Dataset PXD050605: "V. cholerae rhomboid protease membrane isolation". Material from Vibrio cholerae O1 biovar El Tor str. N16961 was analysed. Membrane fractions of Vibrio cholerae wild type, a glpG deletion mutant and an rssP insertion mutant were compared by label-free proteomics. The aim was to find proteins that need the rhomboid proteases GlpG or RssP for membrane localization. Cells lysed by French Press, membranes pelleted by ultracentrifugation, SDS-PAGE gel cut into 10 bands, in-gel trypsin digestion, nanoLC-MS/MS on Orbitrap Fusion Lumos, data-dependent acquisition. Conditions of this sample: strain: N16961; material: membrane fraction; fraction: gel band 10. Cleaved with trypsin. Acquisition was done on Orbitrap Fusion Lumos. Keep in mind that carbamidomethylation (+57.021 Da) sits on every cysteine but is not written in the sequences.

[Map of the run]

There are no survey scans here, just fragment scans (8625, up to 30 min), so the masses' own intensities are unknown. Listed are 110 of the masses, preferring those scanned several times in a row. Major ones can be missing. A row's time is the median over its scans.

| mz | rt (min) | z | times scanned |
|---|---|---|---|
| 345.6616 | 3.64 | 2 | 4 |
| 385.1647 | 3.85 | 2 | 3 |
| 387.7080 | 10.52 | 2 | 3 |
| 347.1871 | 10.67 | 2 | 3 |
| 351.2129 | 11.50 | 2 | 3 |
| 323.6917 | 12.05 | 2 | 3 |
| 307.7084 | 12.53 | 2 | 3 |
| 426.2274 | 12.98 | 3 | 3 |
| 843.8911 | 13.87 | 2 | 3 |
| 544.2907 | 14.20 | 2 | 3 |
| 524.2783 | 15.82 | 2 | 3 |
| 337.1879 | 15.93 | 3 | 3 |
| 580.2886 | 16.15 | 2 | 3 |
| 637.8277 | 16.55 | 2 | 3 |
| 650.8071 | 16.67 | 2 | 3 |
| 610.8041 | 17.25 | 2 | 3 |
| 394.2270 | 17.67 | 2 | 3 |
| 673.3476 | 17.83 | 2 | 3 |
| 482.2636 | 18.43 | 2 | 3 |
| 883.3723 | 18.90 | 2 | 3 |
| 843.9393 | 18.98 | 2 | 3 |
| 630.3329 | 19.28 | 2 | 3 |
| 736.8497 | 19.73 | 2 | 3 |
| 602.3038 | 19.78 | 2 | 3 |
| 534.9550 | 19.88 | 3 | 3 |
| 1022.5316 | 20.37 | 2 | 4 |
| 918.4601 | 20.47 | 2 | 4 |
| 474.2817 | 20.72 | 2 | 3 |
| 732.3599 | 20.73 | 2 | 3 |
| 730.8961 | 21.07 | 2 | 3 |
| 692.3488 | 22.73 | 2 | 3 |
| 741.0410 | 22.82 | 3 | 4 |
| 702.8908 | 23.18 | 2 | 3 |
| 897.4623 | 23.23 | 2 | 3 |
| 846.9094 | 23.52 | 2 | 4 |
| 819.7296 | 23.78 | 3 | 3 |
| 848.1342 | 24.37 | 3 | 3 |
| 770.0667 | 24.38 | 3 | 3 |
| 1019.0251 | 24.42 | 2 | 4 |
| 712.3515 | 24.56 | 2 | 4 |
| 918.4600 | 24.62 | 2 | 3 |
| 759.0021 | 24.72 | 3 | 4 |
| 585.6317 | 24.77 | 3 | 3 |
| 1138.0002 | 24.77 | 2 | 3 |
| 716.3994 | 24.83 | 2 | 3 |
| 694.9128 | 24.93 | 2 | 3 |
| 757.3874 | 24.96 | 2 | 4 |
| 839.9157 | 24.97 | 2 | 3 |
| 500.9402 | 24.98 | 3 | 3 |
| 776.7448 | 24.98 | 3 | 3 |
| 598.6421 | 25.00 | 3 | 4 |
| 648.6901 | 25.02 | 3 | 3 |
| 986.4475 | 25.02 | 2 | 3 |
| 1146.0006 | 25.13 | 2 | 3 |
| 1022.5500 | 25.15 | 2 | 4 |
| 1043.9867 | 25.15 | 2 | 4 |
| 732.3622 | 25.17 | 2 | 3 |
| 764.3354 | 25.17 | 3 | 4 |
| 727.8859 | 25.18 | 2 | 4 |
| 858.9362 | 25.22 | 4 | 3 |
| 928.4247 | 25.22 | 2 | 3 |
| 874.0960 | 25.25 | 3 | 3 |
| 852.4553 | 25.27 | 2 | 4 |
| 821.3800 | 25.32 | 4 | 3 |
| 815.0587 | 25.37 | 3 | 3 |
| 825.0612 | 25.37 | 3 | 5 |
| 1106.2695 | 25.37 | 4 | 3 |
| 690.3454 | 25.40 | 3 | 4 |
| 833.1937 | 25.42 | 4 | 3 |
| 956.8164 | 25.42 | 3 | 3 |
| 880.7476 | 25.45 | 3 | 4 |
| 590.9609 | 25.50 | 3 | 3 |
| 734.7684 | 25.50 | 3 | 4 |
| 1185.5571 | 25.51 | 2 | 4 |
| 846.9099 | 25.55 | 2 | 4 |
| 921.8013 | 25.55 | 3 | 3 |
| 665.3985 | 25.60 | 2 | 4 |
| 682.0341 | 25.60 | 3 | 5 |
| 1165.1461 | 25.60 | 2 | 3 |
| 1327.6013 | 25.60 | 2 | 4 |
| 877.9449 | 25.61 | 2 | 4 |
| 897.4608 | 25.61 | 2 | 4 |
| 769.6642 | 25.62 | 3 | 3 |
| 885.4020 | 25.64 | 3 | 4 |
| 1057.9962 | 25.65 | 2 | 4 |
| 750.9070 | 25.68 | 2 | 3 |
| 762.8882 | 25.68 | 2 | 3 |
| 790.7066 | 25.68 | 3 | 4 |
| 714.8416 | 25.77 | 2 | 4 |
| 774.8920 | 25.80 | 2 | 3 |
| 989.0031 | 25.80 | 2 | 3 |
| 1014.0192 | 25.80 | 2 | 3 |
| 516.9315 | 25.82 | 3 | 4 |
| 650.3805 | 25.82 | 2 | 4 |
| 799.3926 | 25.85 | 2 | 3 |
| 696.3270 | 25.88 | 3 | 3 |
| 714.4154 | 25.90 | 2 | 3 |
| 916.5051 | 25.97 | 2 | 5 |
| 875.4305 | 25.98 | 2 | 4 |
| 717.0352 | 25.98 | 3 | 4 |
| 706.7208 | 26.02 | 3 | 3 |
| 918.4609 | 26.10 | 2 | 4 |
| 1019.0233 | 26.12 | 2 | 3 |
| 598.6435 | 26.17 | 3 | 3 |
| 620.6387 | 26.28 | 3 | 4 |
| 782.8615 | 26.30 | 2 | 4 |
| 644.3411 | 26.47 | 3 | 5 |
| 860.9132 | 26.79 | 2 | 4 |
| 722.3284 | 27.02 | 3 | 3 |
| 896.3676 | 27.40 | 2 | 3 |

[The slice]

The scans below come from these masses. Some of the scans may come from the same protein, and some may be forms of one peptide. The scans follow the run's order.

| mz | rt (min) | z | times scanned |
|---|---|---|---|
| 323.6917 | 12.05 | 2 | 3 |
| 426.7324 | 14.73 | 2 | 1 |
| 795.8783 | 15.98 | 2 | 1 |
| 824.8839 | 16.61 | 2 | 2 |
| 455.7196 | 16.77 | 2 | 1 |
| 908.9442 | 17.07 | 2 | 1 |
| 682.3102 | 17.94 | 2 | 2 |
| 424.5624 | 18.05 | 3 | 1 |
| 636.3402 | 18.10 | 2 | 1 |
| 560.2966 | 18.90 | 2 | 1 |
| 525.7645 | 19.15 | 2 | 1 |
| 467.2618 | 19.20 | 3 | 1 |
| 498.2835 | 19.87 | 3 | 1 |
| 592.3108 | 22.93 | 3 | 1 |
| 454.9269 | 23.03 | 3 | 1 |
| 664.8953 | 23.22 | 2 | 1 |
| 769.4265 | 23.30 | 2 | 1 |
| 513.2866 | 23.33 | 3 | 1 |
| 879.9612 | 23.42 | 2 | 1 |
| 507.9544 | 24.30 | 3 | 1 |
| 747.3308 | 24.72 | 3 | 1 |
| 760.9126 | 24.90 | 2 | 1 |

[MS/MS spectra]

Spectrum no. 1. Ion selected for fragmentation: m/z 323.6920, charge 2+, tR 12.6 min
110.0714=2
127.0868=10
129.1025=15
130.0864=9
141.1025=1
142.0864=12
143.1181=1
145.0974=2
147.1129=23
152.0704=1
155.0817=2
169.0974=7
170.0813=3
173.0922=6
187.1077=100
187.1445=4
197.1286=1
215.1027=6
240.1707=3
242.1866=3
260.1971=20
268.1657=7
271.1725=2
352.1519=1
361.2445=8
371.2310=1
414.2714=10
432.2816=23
Match: unidentified

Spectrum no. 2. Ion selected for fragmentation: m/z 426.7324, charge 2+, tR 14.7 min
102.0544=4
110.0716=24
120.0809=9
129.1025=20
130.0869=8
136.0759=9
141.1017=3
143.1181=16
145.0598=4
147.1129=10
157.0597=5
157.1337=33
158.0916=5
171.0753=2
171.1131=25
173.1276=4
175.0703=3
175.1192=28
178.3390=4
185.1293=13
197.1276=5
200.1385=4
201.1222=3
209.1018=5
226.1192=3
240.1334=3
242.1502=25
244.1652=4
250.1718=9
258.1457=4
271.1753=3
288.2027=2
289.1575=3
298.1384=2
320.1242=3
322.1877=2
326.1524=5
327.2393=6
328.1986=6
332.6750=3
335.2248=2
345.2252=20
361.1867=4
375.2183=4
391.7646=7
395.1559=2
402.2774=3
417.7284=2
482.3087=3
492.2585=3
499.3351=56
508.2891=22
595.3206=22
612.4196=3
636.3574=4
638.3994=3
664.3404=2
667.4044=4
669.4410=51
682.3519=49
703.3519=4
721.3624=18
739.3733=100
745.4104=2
Match: LGSSYGIR
Certainty: very high
Other contenders: none found
Source protein: Ribosome maturation factor RimM (rimM, Q9KUF9)
Ions assigned: y7 at 739.3733 | y6 at 682.3519 | y1 at 175.1192 | b2 at 171.1131 | y4 at 508.2891 | y5 at 595.3206 | y3 at 345.2252 | y7-H2O at 721.3624 | a2 at 143.1181 | imm Y at 136.0759 | y3-NH3 at 328.1986 | y1-NH3 at 158.0916 | int SS-H2O at 157.0597 | y7-H2O^2+ at 361.1867 | int GS at 145.0598 | b3 at 258.1457 | int SS at 175.0703 | y6-H2O^2+ at 332.6750 | y2-NH3 at 271.1753 | b3-H2O at 240.1334 | y5-H2O^2+ at 289.1575 | y6-H2O at 664.3404 | int GSSY at 395.1559 | prec-H2O^2+ at 417.7284 | y2 at 288.2027

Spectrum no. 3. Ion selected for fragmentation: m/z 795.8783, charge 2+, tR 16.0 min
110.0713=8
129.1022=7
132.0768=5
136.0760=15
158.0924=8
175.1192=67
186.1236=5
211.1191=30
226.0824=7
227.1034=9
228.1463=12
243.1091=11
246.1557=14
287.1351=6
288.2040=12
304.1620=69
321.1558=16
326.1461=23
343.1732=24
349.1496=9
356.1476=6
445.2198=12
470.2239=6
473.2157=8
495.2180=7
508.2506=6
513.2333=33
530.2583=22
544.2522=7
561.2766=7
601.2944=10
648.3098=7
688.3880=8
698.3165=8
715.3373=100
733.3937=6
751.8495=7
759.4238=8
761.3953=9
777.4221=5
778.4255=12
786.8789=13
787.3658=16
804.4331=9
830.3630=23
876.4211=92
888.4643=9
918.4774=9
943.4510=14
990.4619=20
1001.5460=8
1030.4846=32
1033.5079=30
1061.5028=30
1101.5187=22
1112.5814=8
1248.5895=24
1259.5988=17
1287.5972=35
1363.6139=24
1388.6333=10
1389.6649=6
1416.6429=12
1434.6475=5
Match: ARDFASIDNAPEER
Certainty: very high
Other contenders: none found
Source protein: Elongation factor Tu-B (tufB, Q9KUZ6) (or a close relative)
Ions assigned: y6 at 715.3373 | b8 at 876.4211 | y2 at 304.1620 | y1 at 175.1192 | b12 at 1287.5972 | y4-NH3 at 513.2333 | y9 at 1030.4846 | b2-NH3 at 211.1191 | a10 at 1033.5079 | b10 at 1061.5028 | y12 at 1363.6139 | b3 at 343.1732 | y11 at 1248.5895 | b3-NH3 at 326.1461 | y7 at 830.3630 | y4 at 530.2583 | y10 at 1101.5187 | b9 at 990.4619 | a12 at 1259.5988 | prec-NH3^2+ at 787.3658 | y8 at 943.4510 | prec-H2O^2+ at 786.8789 | b2 at 228.1463 | b13 at 1416.6429 | y5 at 601.2944 | int PE at 227.1034 | b7 at 761.3953 | y6-NH3 at 698.3165 | b4-NH3 at 473.2157 | y1-NH3 at 158.0924 | b5 at 561.2766 | y13-NH3^2+ at 751.8495 | b5-NH3 at 544.2522 | b6 at 648.3098 | y2-NH3 at 287.1351 | int PEE at 356.1476

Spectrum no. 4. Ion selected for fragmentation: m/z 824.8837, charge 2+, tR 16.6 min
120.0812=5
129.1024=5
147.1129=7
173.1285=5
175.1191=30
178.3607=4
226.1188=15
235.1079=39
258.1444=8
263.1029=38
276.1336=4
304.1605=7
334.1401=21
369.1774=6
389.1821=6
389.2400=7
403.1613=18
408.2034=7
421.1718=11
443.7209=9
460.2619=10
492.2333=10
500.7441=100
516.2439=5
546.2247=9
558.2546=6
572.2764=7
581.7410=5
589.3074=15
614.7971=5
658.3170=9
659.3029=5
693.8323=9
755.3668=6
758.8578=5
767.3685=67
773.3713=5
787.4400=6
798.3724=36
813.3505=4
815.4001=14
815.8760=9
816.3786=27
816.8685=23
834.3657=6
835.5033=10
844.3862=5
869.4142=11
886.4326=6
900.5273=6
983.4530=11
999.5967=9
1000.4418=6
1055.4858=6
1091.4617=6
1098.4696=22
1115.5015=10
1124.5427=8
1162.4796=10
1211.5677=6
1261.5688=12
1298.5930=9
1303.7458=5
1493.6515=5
Match: DFASIDNAPEERER
Certainty: very high
Other contenders: none found
Source protein: Elongation factor Tu-B (tufB, Q9KUZ6) (or a close relative)
Ions assigned: y8^2+ at 500.7441 | y13^2+ at 767.3685 | a2 at 235.1079 | b2 at 263.1029 | y6-NH3 at 798.3724 | y1 at 175.1191 | prec-NH3^2+ at 816.3786 | y9-NH3 at 1098.4696 | b3 at 334.1401 | b4-H2O at 403.1613 | y4 at 589.3074 | y6 at 815.4001 | b4 at 421.1718 | y7-NH3 at 869.4142 | y8-NH3 at 983.4530 | y8-NH3^2+ at 492.2333 | y3 at 460.2619 | y9 at 1115.5015 | prec-H2O^2+ at 815.8760 | y7^2+ at 443.7209 | y12^2+ at 693.8323 | y11-NH3 at 1298.5930 | y11^2+ at 658.3170 | y2 at 304.1605 | y4-NH3 at 572.2764 | y10-NH3 at 1211.5677 | b8 at 834.3657 | y9^2+ at 558.2546 | y7 at 886.4326 | y10^2+ at 614.7971 | b5-H2O at 516.2439 | imm F at 120.0812 | y13-NH3^2+ at 758.8578

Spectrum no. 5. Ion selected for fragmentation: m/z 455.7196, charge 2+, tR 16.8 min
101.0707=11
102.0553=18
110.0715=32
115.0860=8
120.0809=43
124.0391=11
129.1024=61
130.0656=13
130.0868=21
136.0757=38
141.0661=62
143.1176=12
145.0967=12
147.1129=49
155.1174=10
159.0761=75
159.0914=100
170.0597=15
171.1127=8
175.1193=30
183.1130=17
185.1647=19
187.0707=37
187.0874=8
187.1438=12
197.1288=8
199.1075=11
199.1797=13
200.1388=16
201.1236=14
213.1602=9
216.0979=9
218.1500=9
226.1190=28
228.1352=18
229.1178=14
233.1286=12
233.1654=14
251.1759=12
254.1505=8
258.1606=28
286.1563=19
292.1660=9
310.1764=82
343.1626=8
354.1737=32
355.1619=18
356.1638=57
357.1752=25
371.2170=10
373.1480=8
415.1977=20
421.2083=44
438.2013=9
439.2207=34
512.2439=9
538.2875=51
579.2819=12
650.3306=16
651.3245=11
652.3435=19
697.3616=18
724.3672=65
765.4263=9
Match: GEWVEYK
Certainty: very high
Other contenders: none found
Source protein: Ribosome maturation factor RimM (rimM, Q9KUF9)
Ions assigned: imm W at 159.0914 | y2 at 310.1764 | a2 at 159.0761 | y5 at 724.3672 | y1-H2O at 129.1024 | y4 at 538.2875 | y1 at 147.1129 | y3-H2O at 421.2083 | imm Y at 136.0757 | b2 at 187.0707 | y3 at 439.2207 | y5-NH3^2+ at 354.1737 | int WV-CO at 258.1606 | y1-NH3 at 130.0868 | int EWV at 415.1977 | int WV at 286.1563 | imm E at 102.0553 | int VE at 229.1178 | int VE-CO at 201.1236 | y2-H2O at 292.1660 | b3 at 373.1480

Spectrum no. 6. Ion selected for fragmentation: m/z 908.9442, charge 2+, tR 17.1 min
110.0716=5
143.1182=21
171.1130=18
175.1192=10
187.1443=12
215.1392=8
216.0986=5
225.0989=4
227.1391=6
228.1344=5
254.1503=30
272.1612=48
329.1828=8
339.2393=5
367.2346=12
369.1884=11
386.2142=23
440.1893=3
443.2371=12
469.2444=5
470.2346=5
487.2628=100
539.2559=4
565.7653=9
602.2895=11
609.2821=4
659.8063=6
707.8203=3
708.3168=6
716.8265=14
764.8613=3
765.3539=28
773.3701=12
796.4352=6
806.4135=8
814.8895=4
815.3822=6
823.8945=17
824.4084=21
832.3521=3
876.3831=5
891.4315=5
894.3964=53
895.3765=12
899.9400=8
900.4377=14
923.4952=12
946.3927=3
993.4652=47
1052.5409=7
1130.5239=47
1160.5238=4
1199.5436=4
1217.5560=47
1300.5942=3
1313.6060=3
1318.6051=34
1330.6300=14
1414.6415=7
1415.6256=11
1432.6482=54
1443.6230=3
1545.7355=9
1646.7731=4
Match: GITINTSHVEYDTPNR
Certainty: very high
Other contenders: none found
Source protein: Elongation factor Tu-B (tufB, Q9KUZ6) (or a close relative)
Ions assigned: y4 at 487.2628 | y12 at 1432.6482 | y7 at 894.3964 | b3 at 272.1612 | y8 at 993.4652 | y9 at 1130.5239 | y10 at 1217.5560 | y11 at 1318.6051 | b3-H2O at 254.1503 | y6 at 765.3539 | y3 at 386.2142 | a2 at 143.1182 | b2 at 171.1130 | y14^2+ at 823.8945 | b12 at 1330.6300 | prec-NH3^2+ at 900.4377 | y12^2+ at 716.8265 | b4-H2O at 367.2346 | b9 at 923.4952 | int IT-CO at 187.1443 | y13^2+ at 773.3701 | y5 at 602.2895 | y12-NH3 at 1415.6256 | y3-NH3 at 369.1884 | y1 at 175.1192 | y13 at 1545.7355 | y9^2+ at 565.7653 | int TIN at 329.1828 | int IT at 215.1392 | b8-H2O at 806.4135 | prec-H2O^2+ at 899.9400 | b10 at 1052.5409 | b13-NH3 at 1414.6415 | y14-NH3^2+ at 815.3822 | y12-NH3^2+ at 708.3168 | y11^2+ at 659.8063 | int NT at 216.0986 | y7-H2O at 876.3831 | y4-NH3 at 470.2346 | imm H at 110.0716 | int IN at 228.1344 | y14 at 1646.7731 | y10-H2O at 1199.5436 | int SH at 225.0989 | y10^2+ at 609.2821 | y14-H2O^2+ at 814.8895 | b14^2+ at 764.8613 | int NTSH at 440.1893 | b12-NH3 at 1313.6060 | y11-H2O at 1300.5942

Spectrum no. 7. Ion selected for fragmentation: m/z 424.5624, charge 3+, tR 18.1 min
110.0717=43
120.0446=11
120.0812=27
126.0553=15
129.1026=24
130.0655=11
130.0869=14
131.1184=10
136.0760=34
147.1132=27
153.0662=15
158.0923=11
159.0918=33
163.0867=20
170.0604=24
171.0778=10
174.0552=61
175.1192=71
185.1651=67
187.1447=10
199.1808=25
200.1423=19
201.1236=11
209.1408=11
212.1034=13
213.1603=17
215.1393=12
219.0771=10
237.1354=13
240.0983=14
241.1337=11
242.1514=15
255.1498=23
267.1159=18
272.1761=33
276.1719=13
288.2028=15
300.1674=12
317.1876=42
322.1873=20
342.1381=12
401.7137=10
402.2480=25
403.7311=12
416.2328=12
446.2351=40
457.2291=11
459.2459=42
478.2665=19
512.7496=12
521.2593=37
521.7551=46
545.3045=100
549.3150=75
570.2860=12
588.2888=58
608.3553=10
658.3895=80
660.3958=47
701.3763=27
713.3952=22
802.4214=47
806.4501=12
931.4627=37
Match: VLQETIEHFR
Certainty: very high
Other contenders: none found
Source protein: Flagellar biosynthesis protein FlhF (VC_2068, Q9KQD2)
Ions assigned: y1 at 175.1192 | a2 at 185.1651 | y4 at 588.2888 | y6 at 802.4214 | y8-NH3^2+ at 521.7551 | imm H at 110.0717 | y3 at 459.2459 | y8-H2O^2+ at 521.2593 | y7 at 931.4627 | imm F at 120.0812 | y5 at 701.3763 | y2 at 322.1873 | b2 at 213.1603 | y1-NH3 at 158.0923 | y7-H2O^2+ at 457.2291 | y6^2+ at 401.7137

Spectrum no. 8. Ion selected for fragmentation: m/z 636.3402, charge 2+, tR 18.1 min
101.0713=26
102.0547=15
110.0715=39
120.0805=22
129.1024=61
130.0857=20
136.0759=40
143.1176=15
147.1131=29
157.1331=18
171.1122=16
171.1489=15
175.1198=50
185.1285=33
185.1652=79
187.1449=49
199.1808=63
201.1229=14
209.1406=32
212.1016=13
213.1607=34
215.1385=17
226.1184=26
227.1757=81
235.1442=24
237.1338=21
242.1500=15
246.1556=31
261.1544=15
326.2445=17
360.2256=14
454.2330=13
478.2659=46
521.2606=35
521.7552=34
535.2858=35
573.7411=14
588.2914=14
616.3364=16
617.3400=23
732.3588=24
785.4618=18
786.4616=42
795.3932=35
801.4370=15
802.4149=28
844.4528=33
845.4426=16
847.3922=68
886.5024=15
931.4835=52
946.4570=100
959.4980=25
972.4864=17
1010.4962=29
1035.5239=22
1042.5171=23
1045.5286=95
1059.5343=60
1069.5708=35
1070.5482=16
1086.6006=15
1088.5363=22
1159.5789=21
Same neutral mass as scan 7, at another charge and at about the same time. Shared peaks include that scan's b2, y1 and y4.
Match: VLQETIEHFR
Certainty: high
Other contenders: none found
Source protein: Flagellar biosynthesis protein FlhF (VC_2068, Q9KQD2)
Ions assigned: a2 at 185.1652 | y8 at 1059.5343 | y1 at 175.1198 | imm H at 110.0715 | y8-H2O^2+ at 521.2606 | y8-NH3^2+ at 521.7552 | b2 at 213.1607 | imm Q at 101.0713 | imm F at 120.0805 | imm E at 102.0547 | y4 at 588.2914

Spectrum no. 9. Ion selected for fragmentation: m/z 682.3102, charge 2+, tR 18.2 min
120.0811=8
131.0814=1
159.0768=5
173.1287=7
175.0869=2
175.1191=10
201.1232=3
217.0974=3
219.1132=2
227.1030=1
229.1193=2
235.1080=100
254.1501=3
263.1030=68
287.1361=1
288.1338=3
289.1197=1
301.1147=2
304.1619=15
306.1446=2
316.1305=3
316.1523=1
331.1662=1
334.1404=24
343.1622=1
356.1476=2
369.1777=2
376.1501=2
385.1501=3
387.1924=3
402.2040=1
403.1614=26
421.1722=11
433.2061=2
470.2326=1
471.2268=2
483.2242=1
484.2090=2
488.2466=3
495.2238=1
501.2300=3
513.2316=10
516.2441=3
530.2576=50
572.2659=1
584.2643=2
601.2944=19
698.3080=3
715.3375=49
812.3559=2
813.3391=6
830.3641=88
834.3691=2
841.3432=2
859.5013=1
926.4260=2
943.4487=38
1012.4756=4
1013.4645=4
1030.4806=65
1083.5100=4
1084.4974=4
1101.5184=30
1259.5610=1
Relative to scan 3, the neutral mass is about 227.14 Da lighter. Recurring here: scan 3's y2, y4, y5, y6, y7, y8, y9 and y10. Shifted by that mass: scan 3's b5 to 334.1404 (b3 here), b6 to 421.1722 (b4 here), b10 to 834.3691 (b8 here).
Match: DFASIDNAPEER
Certainty: very high
Other contenders: none found
Source protein: Elongation factor Tu-B (tufB, Q9KUZ6) (or a close relative)
Ions assigned: a2 at 235.1080 | y7 at 830.3641 | b2 at 263.1030 | y9 at 1030.4806 | y4 at 530.2576 | y6 at 715.3375 | y8 at 943.4487 | y10 at 1101.5184 | b4-H2O at 403.1614 | b3 at 334.1404 | y5 at 601.2944 | y2 at 304.1619 | b4 at 421.1722 | y1 at 175.1191 | y4-NH3 at 513.2316 | imm F at 120.0811 | int SI-CO at 173.1287 | y7-NH3 at 813.3391 | int AS at 159.0768 | y10-H2O at 1083.5100 | y9-H2O at 1012.4756 | y10-NH3 at 1084.4974 | y6-NH3 at 698.3080 | b5-H2O at 516.2441 | int SI at 201.1232 | b3-H2O at 316.1305 | a3 at 306.1446 | y3 at 433.2061 | b8 at 834.3691 | int PEE at 356.1476 | int DNA at 301.1147 | y7-H2O at 812.3559 | y8-NH3 at 926.4260 | y5-NH3 at 584.2643 | int ID at 229.1193 | int FA at 219.1132 | int SID at 316.1523 | int PE at 227.1030 | int AS-CO at 131.0814 | y2-NH3 at 287.1361 | int IDN at 343.1622

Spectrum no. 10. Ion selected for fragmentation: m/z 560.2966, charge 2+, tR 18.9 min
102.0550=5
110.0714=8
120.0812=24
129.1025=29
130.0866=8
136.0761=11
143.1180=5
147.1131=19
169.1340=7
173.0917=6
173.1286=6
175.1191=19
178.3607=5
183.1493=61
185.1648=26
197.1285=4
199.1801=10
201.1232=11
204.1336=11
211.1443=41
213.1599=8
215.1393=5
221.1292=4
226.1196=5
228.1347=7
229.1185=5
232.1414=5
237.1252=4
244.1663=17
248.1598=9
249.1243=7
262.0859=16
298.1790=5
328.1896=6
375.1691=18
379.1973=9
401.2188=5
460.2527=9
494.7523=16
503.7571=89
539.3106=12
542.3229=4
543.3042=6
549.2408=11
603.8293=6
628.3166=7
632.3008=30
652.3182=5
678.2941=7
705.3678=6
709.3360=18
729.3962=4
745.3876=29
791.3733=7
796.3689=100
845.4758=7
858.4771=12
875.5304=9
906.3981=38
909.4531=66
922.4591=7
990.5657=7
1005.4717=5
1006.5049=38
Match: IPLSGCIMTK
Certainty: very high
Other contenders: none found
Source protein: Flagellar biosynthesis protein FlhF (VC_2068, Q9KQD2)
Ions assigned: y7 at 796.3689 | y9^2+ at 503.7571 | y8 at 909.4531 | a2 at 183.1493 | b2 at 211.1443 | y9 at 1006.5049 | y1-H2O at 129.1025 | y1 at 147.1131 | y6 at 709.3360 | y9-H2O^2+ at 494.7523 | int LS at 201.1232 | y2 at 248.1598 | y3 at 379.1973 | y1-NH3 at 130.0866 | b6 at 628.3166 | int LS-CO at 173.1286 | y5 at 652.3182

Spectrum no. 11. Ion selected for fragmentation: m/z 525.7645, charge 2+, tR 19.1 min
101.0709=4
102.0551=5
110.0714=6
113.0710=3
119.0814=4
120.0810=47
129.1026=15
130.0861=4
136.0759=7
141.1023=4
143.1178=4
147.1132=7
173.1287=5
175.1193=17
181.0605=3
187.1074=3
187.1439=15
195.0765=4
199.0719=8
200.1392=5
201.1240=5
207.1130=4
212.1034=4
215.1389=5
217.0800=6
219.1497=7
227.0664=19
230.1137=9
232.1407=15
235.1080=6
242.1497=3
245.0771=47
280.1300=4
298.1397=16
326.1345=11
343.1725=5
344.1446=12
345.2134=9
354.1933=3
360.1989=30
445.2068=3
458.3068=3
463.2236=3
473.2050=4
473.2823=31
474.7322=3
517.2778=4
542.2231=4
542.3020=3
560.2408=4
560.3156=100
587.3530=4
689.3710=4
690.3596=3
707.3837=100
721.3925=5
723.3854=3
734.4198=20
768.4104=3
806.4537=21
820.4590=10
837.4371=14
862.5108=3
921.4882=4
Match: EDVFSIQGR
Certainty: very high
Other contenders: none found
Source protein: Elongation factor Tu-B (tufB, Q9KUZ6) (or a close relative)
Ions assigned: y5 at 560.3156 | y6 at 707.3837 | imm F at 120.0810 | b2 at 245.0771 | y4 at 473.2823 | y3 at 360.1989 | y7 at 806.4537 | b2-H2O at 227.0664 | y1 at 175.1193 | y2 at 232.1407 | b3 at 344.1446 | b3-H2O at 326.1345 | a2 at 217.0800 | int FS at 235.1080 | int SI at 201.1240 | a1 at 102.0551 | y3-NH3 at 343.1725 | int SI-CO at 173.1287 | y6-H2O at 689.3710 | b4-H2O at 473.2050 | y8 at 921.4882 | int FS-CO at 207.1130 | b5-H2O at 560.2408 | imm Q at 101.0709 | y5-H2O at 542.3020 | y6^2+ at 354.1933 | y6-NH3 at 690.3596 | int IQ at 242.1497

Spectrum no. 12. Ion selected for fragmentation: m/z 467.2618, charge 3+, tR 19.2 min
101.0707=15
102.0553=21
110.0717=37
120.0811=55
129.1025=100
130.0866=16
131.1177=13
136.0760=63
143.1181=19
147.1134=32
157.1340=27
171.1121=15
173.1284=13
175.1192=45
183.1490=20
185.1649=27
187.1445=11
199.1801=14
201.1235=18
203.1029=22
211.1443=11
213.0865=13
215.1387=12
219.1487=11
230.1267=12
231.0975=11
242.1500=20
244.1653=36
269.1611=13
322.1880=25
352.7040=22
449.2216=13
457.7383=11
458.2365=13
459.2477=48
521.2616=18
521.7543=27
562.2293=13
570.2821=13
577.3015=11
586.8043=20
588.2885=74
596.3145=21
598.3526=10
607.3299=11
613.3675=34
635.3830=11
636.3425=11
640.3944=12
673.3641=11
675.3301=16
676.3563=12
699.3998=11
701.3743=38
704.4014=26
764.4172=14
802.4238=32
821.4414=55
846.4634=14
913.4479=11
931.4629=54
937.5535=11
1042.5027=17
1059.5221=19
Relative to scan 8, this peptide measures about 128.10 Da heavier. Shared peaks include scan 8's y1, y4 and y8.
Match: KVLQETIEHFR
Certainty: very high
Other contenders: none found
Source protein: Flagellar biosynthesis protein FlhF (VC_2068, Q9KQD2)
Ions assigned: y4 at 588.2885 | imm F at 120.0811 | y7 at 931.4629 | y3 at 459.2477 | y1 at 175.1192 | y5 at 701.3743 | imm H at 110.0717 | y6 at 802.4238 | y8-NH3^2+ at 521.7543 | y2 at 322.1880 | imm E at 102.0553 | y9^2+ at 586.8043 | y8 at 1059.5221 | y8-H2O^2+ at 521.2616 | y8-NH3 at 1042.5027 | imm Q at 101.0707 | y4-H2O at 570.2821 | y3^2+ at 230.1267 | y7-H2O at 913.4479 | y10^2+ at 636.3425 | b2-NH3 at 211.1443 | b6 at 699.3998 | b5 at 598.3526

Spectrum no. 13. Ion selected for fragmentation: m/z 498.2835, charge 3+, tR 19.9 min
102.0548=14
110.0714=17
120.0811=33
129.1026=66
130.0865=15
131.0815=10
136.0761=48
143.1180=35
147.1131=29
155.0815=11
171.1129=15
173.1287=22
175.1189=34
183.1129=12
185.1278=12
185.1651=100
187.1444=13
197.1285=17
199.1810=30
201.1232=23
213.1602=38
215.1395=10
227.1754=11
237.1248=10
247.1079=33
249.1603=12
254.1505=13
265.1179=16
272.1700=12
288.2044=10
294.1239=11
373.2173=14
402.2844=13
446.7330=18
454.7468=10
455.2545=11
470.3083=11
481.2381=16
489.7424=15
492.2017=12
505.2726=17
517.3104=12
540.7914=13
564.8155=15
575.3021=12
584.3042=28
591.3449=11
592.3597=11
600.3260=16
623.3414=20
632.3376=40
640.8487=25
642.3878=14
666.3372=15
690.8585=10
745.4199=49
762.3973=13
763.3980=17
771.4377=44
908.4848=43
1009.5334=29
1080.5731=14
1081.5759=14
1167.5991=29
Match: IVISATYIDDKVR
Certainty: very high
Other contenders: none found
Source protein: histidine kinase (VC_0622, Q9KUA1)
Ions assigned: a2 at 185.1651 | y6 at 745.4199 | imm Y at 136.0761 | y7 at 908.4848 | y5 at 632.3376 | b2 at 213.1602 | y1 at 175.1189 | int TY-H2O at 247.1079 | y10 at 1167.5991 | y8 at 1009.5334 | y10^2+ at 584.3042 | y11^2+ at 640.8487 | int IS at 201.1232 | int IS-CO at 173.1287 | y8^2+ at 505.2726 | int TY at 265.1179 | y9 iso1 at 1081.5759 | y6^2+ at 373.2173 | y9 at 1080.5731 | y9^2+ at 540.7914 | y3 at 402.2844 | int IS-H2O at 183.1129 | y4 at 517.3104 | y10-H2O^2+ at 575.3021 | int TY-CO at 237.1248 | y7^2+ at 454.7468

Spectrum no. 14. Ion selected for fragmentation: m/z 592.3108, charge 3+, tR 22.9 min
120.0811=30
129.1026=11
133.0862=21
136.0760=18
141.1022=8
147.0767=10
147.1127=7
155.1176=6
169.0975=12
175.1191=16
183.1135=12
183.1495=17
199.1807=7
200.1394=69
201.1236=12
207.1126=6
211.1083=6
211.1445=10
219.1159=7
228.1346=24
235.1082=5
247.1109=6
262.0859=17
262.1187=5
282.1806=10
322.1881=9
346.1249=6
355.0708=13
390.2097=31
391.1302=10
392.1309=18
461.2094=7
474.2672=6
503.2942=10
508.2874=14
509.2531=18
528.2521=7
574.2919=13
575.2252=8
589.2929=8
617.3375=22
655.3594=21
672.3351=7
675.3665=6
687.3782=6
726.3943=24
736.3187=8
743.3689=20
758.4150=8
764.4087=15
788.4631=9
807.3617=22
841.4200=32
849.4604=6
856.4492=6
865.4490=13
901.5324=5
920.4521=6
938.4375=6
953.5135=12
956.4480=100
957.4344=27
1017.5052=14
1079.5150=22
Match: M[+15.9949]VVDLIAPIAM[+15.9949]DEGLR
Certainty: high
Other contenders: none found
Source protein: Elongation factor Tu-B (tufB, Q9KUZ6) (or a close relative)
Ions assigned: y7 at 807.3617 | y7-CH4SO at 743.3689 | y9^2+ at 509.2531 | y1 at 175.1191 | y9 at 1017.5052 | b5 at 574.2919 | b2-CH4SO at 183.1135 | b3-CH4SO at 282.1806 | b7 at 758.4150 | y5 at 589.2929 | y6 at 736.3187 | a2 at 219.1159 | y6-CH4SO at 672.3351 | b4 at 461.2094 | y4 at 474.2672 | y8-CH4SO at 856.4492 | b6 at 687.3782 | y8 at 920.4521 | b2 at 247.1109

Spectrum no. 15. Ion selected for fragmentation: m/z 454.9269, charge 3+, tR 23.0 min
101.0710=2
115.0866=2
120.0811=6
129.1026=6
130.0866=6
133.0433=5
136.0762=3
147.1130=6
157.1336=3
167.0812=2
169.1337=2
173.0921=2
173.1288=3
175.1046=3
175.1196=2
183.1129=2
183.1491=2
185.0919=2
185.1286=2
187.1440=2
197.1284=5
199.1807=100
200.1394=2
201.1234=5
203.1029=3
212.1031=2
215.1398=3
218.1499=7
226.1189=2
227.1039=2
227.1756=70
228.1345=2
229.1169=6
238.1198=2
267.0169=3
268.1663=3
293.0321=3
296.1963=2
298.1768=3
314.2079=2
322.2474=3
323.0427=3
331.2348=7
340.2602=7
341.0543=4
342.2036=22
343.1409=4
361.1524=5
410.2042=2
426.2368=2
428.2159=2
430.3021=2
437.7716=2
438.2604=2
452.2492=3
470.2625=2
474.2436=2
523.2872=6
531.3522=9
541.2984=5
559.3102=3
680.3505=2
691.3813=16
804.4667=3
Match: TTLTAAICTVLAK
Certainty: very high
Other contenders: none found
Source protein: Elongation factor Tu-B (tufB, Q9KUZ6) (or a close relative)
Ions assigned: y6 at 691.3813 | y5 at 531.3522 | y3 at 331.2348 | y2 at 218.1499 | y1-H2O at 129.1026 | y1 at 147.1130 | y1-NH3 at 130.0866 | imm C(cam) at 133.0433 | b6-H2O at 541.2984 | y2-NH3 at 201.1234 | int CTV at 361.1524 | b3-H2O at 298.1768 | b2 at 203.1029 | b6 at 559.3102 | y7 at 804.4667 | y4 at 430.3021 | y2-H2O at 200.1394 | b5-H2O at 470.2625 | y3-NH3 at 314.2079 | b2-H2O at 185.0919 | y8^2+ at 438.2604

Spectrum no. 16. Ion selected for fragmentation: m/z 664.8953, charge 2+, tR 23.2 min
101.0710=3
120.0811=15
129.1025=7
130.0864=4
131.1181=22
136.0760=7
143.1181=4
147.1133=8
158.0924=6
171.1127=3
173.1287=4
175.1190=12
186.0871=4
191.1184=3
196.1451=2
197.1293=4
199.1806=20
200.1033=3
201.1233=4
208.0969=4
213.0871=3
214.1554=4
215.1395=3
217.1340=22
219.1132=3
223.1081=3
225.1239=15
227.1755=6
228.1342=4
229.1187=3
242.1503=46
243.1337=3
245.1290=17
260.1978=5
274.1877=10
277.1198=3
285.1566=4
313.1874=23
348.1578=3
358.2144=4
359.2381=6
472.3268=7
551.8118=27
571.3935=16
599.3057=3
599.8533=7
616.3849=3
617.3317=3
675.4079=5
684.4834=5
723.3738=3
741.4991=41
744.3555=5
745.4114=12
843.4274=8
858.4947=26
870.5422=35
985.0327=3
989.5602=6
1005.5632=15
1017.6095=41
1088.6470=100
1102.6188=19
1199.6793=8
Match: LIPFLEEQVIK
Certainty: very high
Other contenders: none found
Source protein: Ribosome maturation factor RimM (rimM, Q9KUF9)
Ions assigned: y9^2+ at 551.8118 | y7 at 858.4947 | a2 at 199.1806 | y9 at 1102.6188 | y8 at 1005.5632 | imm F at 120.0811 | y6 at 745.4114 | y1 at 147.1133 | y1-H2O at 129.1025 | b2 at 227.1755 | int PFLEEQ at 744.3555 | y2 at 260.1978 | int IPF at 358.2144 | y1-NH3 at 130.0864 | imm Q at 101.0710
Probable co-eluting peptide: LQAFEGIVIAIR (2+), giving y1 at 175.1190 | b2 at 242.1503 | b3 at 313.1874 | y3 at 359.2381 | y4 at 472.3268 | y5 at 571.3935 | y6 at 684.4834 | y7 at 741.4991 | y8 at 870.5422 | y9 at 1017.6095 | y10 at 1088.6470

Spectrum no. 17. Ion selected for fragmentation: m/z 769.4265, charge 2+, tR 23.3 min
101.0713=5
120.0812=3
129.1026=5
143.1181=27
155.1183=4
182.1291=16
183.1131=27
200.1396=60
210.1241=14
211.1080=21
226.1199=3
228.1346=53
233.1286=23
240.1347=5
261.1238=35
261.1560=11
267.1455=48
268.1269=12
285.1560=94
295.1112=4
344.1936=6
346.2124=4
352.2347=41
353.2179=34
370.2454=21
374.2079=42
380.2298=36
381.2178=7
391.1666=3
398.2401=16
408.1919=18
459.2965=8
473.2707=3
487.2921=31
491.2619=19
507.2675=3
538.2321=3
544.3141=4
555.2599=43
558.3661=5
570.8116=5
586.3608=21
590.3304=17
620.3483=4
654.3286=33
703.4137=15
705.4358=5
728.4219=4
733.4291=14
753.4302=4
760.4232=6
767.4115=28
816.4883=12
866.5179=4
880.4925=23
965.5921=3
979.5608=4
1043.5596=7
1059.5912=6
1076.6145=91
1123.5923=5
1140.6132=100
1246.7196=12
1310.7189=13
Match: QVGIPYIIVFM[+15.9949]NK
Certainty: very high
Other contenders: none found
Source protein: Elongation factor Tu-B (tufB, Q9KUZ6) (or a close relative)
Ions assigned: y9 at 1140.6132 | b3 at 285.1560 | y9-CH4SO at 1076.6145 | a2 at 200.1396 | b2 at 228.1346 | b3-H2O at 267.1455 | y4 at 555.2599 | int IPY at 374.2079 | b4-H2O at 380.2298 | int PY at 261.1238 | y5 at 654.3286 | int IPYI at 487.2921 | y6 at 767.4115 | int PY-CO at 233.1286 | y7 at 880.4925 | int PYIIV at 586.3608 | b2-NH3 at 211.1080 | a4 at 370.2454 | y4-CH4SO at 491.2619 | y3 at 408.1919 | y5-CH4SO at 590.3304 | b4 at 398.2401 | y6-CH4SO at 703.4137 | b2-H2O at 210.1241 | int PYIIVF at 733.4291 | y11 at 1310.7189 | b3-NH3 at 268.1269 | y11-CH4SO at 1246.7196 | y2 at 261.1560 | y8 at 1043.5596 | b4-NH3 at 381.2178 | prec-H2O^2+ at 760.4232 | y3-CH4SO at 344.1936 | a1 at 101.0713 | y9^2+ at 570.8116 | y1-H2O at 129.1026 | y9-NH3 at 1123.5923 | b7-H2O at 753.4302 | y8-CH4SO at 979.5608 | b8-H2O at 866.5179 | int FM[+15.9949] at 295.1112 | y4-NH3 at 538.2321 | imm F at 120.0812 | int IVFM[+15.9949] at 507.2675 | y3-NH3 at 391.1666

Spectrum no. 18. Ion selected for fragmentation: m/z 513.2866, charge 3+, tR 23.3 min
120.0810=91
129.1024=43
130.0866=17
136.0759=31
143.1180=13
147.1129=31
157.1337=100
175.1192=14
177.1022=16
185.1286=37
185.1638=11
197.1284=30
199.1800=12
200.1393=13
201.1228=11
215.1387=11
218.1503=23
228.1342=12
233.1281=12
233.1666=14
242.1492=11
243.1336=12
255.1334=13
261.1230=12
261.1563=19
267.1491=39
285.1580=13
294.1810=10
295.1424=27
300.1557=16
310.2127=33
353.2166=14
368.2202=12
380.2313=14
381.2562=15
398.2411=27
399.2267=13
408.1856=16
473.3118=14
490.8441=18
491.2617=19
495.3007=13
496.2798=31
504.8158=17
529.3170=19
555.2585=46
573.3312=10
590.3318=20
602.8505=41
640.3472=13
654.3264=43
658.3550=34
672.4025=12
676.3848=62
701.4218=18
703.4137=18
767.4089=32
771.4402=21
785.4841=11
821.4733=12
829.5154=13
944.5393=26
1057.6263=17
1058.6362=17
The same neutral mass as scan 17, at another charge and at about the same time. The peaks in common include scan 17's b2, b3, b4, y2, y3, y4, y5 and y6.
Match: QVGIPYIIVFM[+15.9949]NK
Certainty: very high
Other contenders: none found
Source protein: Elongation factor Tu-B (tufB, Q9KUZ6) (or a close relative)
Ions assigned: imm F at 120.0810 | y4 at 555.2585 | y5 at 654.3264 | y1-H2O at 129.1024 | b3-H2O at 267.1491 | b6 at 658.3550 | y6 at 767.4089 | imm Y at 136.0759 | y1 at 147.1129 | b4 at 398.2411 | b7 at 771.4402 | y5-CH4SO at 590.3318 | y4-CH4SO at 491.2617 | y2 at 261.1563 | y6-CH4SO at 703.4137 | y1-NH3 at 130.0866 | y3 at 408.1856 | b4-H2O at 380.2313 | int IIVF at 473.3118 | b3 at 285.1580 | b6-H2O at 640.3472 | a2 at 200.1393 | b5 at 495.3007 | b2 at 228.1342

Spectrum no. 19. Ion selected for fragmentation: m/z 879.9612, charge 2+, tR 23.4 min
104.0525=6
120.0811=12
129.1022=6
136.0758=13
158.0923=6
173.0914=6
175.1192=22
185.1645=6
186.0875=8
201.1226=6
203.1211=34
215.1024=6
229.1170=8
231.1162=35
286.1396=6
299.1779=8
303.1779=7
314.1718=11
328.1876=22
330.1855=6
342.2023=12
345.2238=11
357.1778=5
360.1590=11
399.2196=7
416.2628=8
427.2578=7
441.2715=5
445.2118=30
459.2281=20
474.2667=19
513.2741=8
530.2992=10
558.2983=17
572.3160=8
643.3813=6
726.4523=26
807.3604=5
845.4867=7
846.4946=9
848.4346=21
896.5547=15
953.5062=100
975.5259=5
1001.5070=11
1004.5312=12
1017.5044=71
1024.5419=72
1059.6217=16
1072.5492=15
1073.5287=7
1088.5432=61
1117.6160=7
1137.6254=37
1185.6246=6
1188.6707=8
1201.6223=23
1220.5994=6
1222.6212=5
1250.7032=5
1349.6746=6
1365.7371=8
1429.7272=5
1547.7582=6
Against scan 14, this peptide measures about 16.00 Da lighter. Recurring here: that scan's y1, y4, y7 and y9. Moved by the same mass: scan 14's b4 to 445.2118, b5 to 558.2983.
Match: MVVDLIAPIAM[+15.9949]DEGLR
Certainty: very high
Other contenders: none found
Source protein: Elongation factor Tu-B (tufB, Q9KUZ6) (or a close relative)
Ions assigned: y9-CH4SO at 953.5062 | y10-CH4SO at 1024.5419 | y9 at 1017.5044 | y10 at 1088.5432 | y11-CH4SO at 1137.6254 | b2 at 231.1162 | a2 at 203.1211 | b4 at 445.2118 | y11 at 1201.6223 | y1 at 175.1192 | int VDL at 328.1876 | y4 at 474.2667 | b5 at 558.2983 | int DLI at 342.2023 | int VVD at 314.1718 | y3 at 345.2238 | a5 at 530.2992 | y13-CH4SO at 1365.7371 | int VVDL at 427.2578 | b3 at 330.1855 | y1-NH3 at 158.0923 | imm M at 104.0525 | y13 at 1429.7272 | y12-CH4SO at 1250.7032 | int VDLI at 441.2715 | y7 at 807.3604

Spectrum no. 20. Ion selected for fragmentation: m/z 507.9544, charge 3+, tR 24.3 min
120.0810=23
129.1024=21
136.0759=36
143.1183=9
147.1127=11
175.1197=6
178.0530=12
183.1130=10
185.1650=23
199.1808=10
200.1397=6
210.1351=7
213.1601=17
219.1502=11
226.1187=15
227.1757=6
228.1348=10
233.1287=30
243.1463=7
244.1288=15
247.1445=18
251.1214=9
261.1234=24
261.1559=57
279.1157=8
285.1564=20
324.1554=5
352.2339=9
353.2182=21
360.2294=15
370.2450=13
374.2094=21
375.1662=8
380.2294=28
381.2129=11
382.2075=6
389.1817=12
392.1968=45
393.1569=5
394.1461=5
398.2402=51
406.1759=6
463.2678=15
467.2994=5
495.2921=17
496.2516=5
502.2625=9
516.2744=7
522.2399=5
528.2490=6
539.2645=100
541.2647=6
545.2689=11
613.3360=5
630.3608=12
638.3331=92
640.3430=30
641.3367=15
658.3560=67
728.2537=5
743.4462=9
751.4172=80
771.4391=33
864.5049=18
Relative to scan 18, this peptide measures about 16.00 Da lighter. Shared peaks include scan 18's b2, b3, b4, b5, b6, b7, y1 and y2. Moved by the same mass: scan 18's y3 to 392.1968, y4 to 539.2645, y5 to 638.3331, y6 to 751.4172.
Match: QVGIPYIIVFMNK
Certainty: very high
Other contenders: none found
Source protein: Elongation factor Tu-B (tufB, Q9KUZ6) (or a close relative)
Ions assigned: y4 at 539.2645 | y5 at 638.3331 | y6 at 751.4172 | b6 at 658.3560 | y2 at 261.1559 | b4 at 398.2402 | y3 at 392.1968 | imm Y at 136.0759 | b7 at 771.4391 | b6-H2O at 640.3430 | int PY-CO at 233.1287 | b4-H2O at 380.2294 | int PY at 261.1234 | int IV-CO at 185.1650 | imm F at 120.0810 | y1-H2O at 129.1024 | int IPY at 374.2094 | b3 at 285.1564 | int VF at 247.1445 | y7 at 864.5049 | int IV at 213.1601 | b5 at 495.2921 | int IVF at 360.2294 | y2-NH3 at 244.1288 | a4 at 370.2450 | a6 at 630.3608 | y1 at 147.1127 | b4-NH3 at 381.2129 | int VF-CO at 219.1502 | b2 at 228.1348 | int II-CO at 199.1808 | a7 at 743.4462 | int FM-CO at 251.1214 | y3-NH3 at 375.1662 | int FM at 279.1157 | y2-H2O at 243.1463 | a2 at 200.1397 | int II at 227.1757 | y4-NH3 at 522.2399 | a5 at 467.2994 | int FMN at 393.1569

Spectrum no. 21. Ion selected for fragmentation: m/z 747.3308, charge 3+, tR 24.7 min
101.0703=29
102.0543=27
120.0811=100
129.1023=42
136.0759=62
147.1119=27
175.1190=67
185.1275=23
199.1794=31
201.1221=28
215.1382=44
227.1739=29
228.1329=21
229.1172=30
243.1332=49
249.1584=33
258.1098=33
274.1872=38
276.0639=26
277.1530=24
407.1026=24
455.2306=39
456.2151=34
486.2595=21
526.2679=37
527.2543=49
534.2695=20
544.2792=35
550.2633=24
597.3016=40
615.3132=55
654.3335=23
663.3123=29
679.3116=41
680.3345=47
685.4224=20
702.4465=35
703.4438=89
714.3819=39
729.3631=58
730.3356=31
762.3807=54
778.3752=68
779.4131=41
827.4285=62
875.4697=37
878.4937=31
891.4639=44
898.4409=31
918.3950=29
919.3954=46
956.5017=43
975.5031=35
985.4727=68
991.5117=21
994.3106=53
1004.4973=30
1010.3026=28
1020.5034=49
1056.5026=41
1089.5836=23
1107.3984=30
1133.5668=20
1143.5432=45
Match: CDMVDDEELLELVEM[+15.9949]EVR
Certainty: very high
Other contenders: none found
Source protein: Elongation factor Tu-B (tufB, Q9KUZ6) (or a close relative)
Ions assigned: y6 at 778.3752 | y1 at 175.1190 | y5-CH4SO at 615.3132 | b8 at 994.3106 | y8 at 1020.5034 | y7 at 891.4639 | y8-CH4SO at 956.5017 | y5 at 679.3116 | y6-CH4SO at 714.3819 | y2 at 274.1872 | b9 at 1107.3984 | imm E at 102.0543 | b2 at 276.0639 | b3 at 407.1026 | y4 at 550.2633
Probable co-eluting peptide: FGFSASAFGGVEYR (2+), giving y6 at 680.3345 | y8 at 898.4409 | y9 at 985.4727 | y10 at 1056.5026 | y11 at 1143.5432

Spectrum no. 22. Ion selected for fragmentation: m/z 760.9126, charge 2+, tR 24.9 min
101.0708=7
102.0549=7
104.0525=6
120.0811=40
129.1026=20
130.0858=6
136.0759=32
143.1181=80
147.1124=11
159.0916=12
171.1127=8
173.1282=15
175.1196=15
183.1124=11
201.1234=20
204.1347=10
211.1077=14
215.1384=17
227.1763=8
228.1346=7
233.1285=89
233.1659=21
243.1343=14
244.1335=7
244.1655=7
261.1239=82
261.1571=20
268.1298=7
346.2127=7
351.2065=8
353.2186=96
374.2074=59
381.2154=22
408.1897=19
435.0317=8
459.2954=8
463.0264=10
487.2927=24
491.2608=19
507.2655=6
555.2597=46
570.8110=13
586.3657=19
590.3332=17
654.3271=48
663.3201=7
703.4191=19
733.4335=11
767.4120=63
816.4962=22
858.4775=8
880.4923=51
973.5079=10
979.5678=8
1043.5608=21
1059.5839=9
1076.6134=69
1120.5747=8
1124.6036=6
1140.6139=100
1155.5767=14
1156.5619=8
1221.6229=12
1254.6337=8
Relative to scan 18, the neutral mass is about 17.03 Da lighter. The peaks in common include scan 18's y1, y2, y3, y4, y5 and y6. Moved by the same mass: scan 18's b2 to 211.1077, b3 to 268.1298, b4 to 381.2154.
Match: [-17.0265]-QVGIPYIIVFM[+15.9949]NK
Certainty: very high
Other contenders: none found
Source protein: Elongation factor Tu-B (tufB, Q9KUZ6) (or a close relative)
Ions assigned: y9 at 1140.6139 | a4 at 353.2186 | y9-CH4SO at 1076.6134 | y6 at 767.4120 | int IPY at 374.2074 | y7 at 880.4923 | y5 at 654.3271 | y4 at 555.2597 | imm F at 120.0811 | imm Y at 136.0759 | int IPYI at 487.2927 | y7-CH4SO at 816.4962 | b4 at 381.2154 | y8 at 1043.5608 | y2 at 261.1571 | y1-H2O at 129.1026 | y3 at 408.1897 | y4-CH4SO at 491.2608 | y6-CH4SO at 703.4191 | y5-CH4SO at 590.3332 | b2 at 211.1077 | y9^2+ at 570.8110 | a2 at 183.1124 | int PYIIVF at 733.4335 | y1 at 147.1124 | y8-CH4SO at 979.5678 | y2-NH3 at 244.1335 | b3 at 268.1298 | imm Q at 101.0708 | y1-NH3 at 130.0858 | imm M at 104.0525 | int IVFM[+15.9949] at 507.2655

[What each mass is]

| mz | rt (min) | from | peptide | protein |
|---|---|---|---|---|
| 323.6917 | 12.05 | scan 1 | unknown | - |
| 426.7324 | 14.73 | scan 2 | LGSSYGIR | rimM |
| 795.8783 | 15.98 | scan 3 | ARDFASIDNAPEER | tufB (or a close relative) |
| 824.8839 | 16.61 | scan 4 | DFASIDNAPEERER | tufB (or a close relative) |
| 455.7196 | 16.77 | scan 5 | GEWVEYK | rimM |
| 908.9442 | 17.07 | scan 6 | GITINTSHVEYDTPNR | tufB (or a close relative) |
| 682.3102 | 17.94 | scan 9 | DFASIDNAPEER | tufB (or a close relative) |
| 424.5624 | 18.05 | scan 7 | VLQETIEHFR | Flagellar biosynthesis protein FlhF (Q9KQD2) |
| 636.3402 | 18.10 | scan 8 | VLQETIEHFR | Flagellar biosynthesis protein FlhF (Q9KQD2) |
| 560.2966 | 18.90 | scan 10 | IPLSGCIMTK | Flagellar biosynthesis protein FlhF (Q9KQD2) |
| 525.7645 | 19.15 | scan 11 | EDVFSIQGR | tufB (or a close relative) |
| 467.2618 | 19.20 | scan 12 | KVLQETIEHFR | Flagellar biosynthesis protein FlhF (Q9KQD2) |
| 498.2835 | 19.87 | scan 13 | IVISATYIDDKVR | histidine kinase (Q9KUA1) |
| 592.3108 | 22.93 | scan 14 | M[+15.9949]VVDLIAPIAM[+15.9949]DEGLR | tufB (or a close relative) |
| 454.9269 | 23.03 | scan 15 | TTLTAAICTVLAK | tufB (or a close relative) |
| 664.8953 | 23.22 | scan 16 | LIPFLEEQVIK | rimM |
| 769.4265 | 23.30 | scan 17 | QVGIPYIIVFM[+15.9949]NK | tufB (or a close relative) |
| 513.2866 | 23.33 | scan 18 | QVGIPYIIVFM[+15.9949]NK | tufB (or a close relative) |
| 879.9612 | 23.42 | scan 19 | MVVDLIAPIAM[+15.9949]DEGLR | tufB (or a close relative) |
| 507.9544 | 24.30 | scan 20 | QVGIPYIIVFMNK | tufB (or a close relative) |
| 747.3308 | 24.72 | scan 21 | CDMVDDEELLELVEM[+15.9949]EVR | tufB (or a close relative) |
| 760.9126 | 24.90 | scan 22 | [-17.0265]-QVGIPYIIVFM[+15.9949]NK | tufB (or a close relative) |

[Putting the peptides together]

- Scans 2, 5 and 16: 3 peptides of Ribosome maturation factor RimM (rimM, Q9KUF9). These scans cover residues 19-26, 53-59 and 155-165 of its 182 residues.
- Scans 3, 4, 6, 9, 11, 14, 15, 17, 18, 19, 20, 21 and 22: 9 peptides of Elongation factor Tu-B (tufB, Q9KUZ6). These scans cover residues 26-38, 44-75, 125-155, 216-224 and 359-374 of its 394 residues. Each could also come from a close relative.
- Scans 7, 8, 10 and 12: 3 peptides of Flagellar biosynthesis protein FlhF (VC_2068, Q9KQD2). These scans cover residues 406-416 and 418-427 of its 495 residues.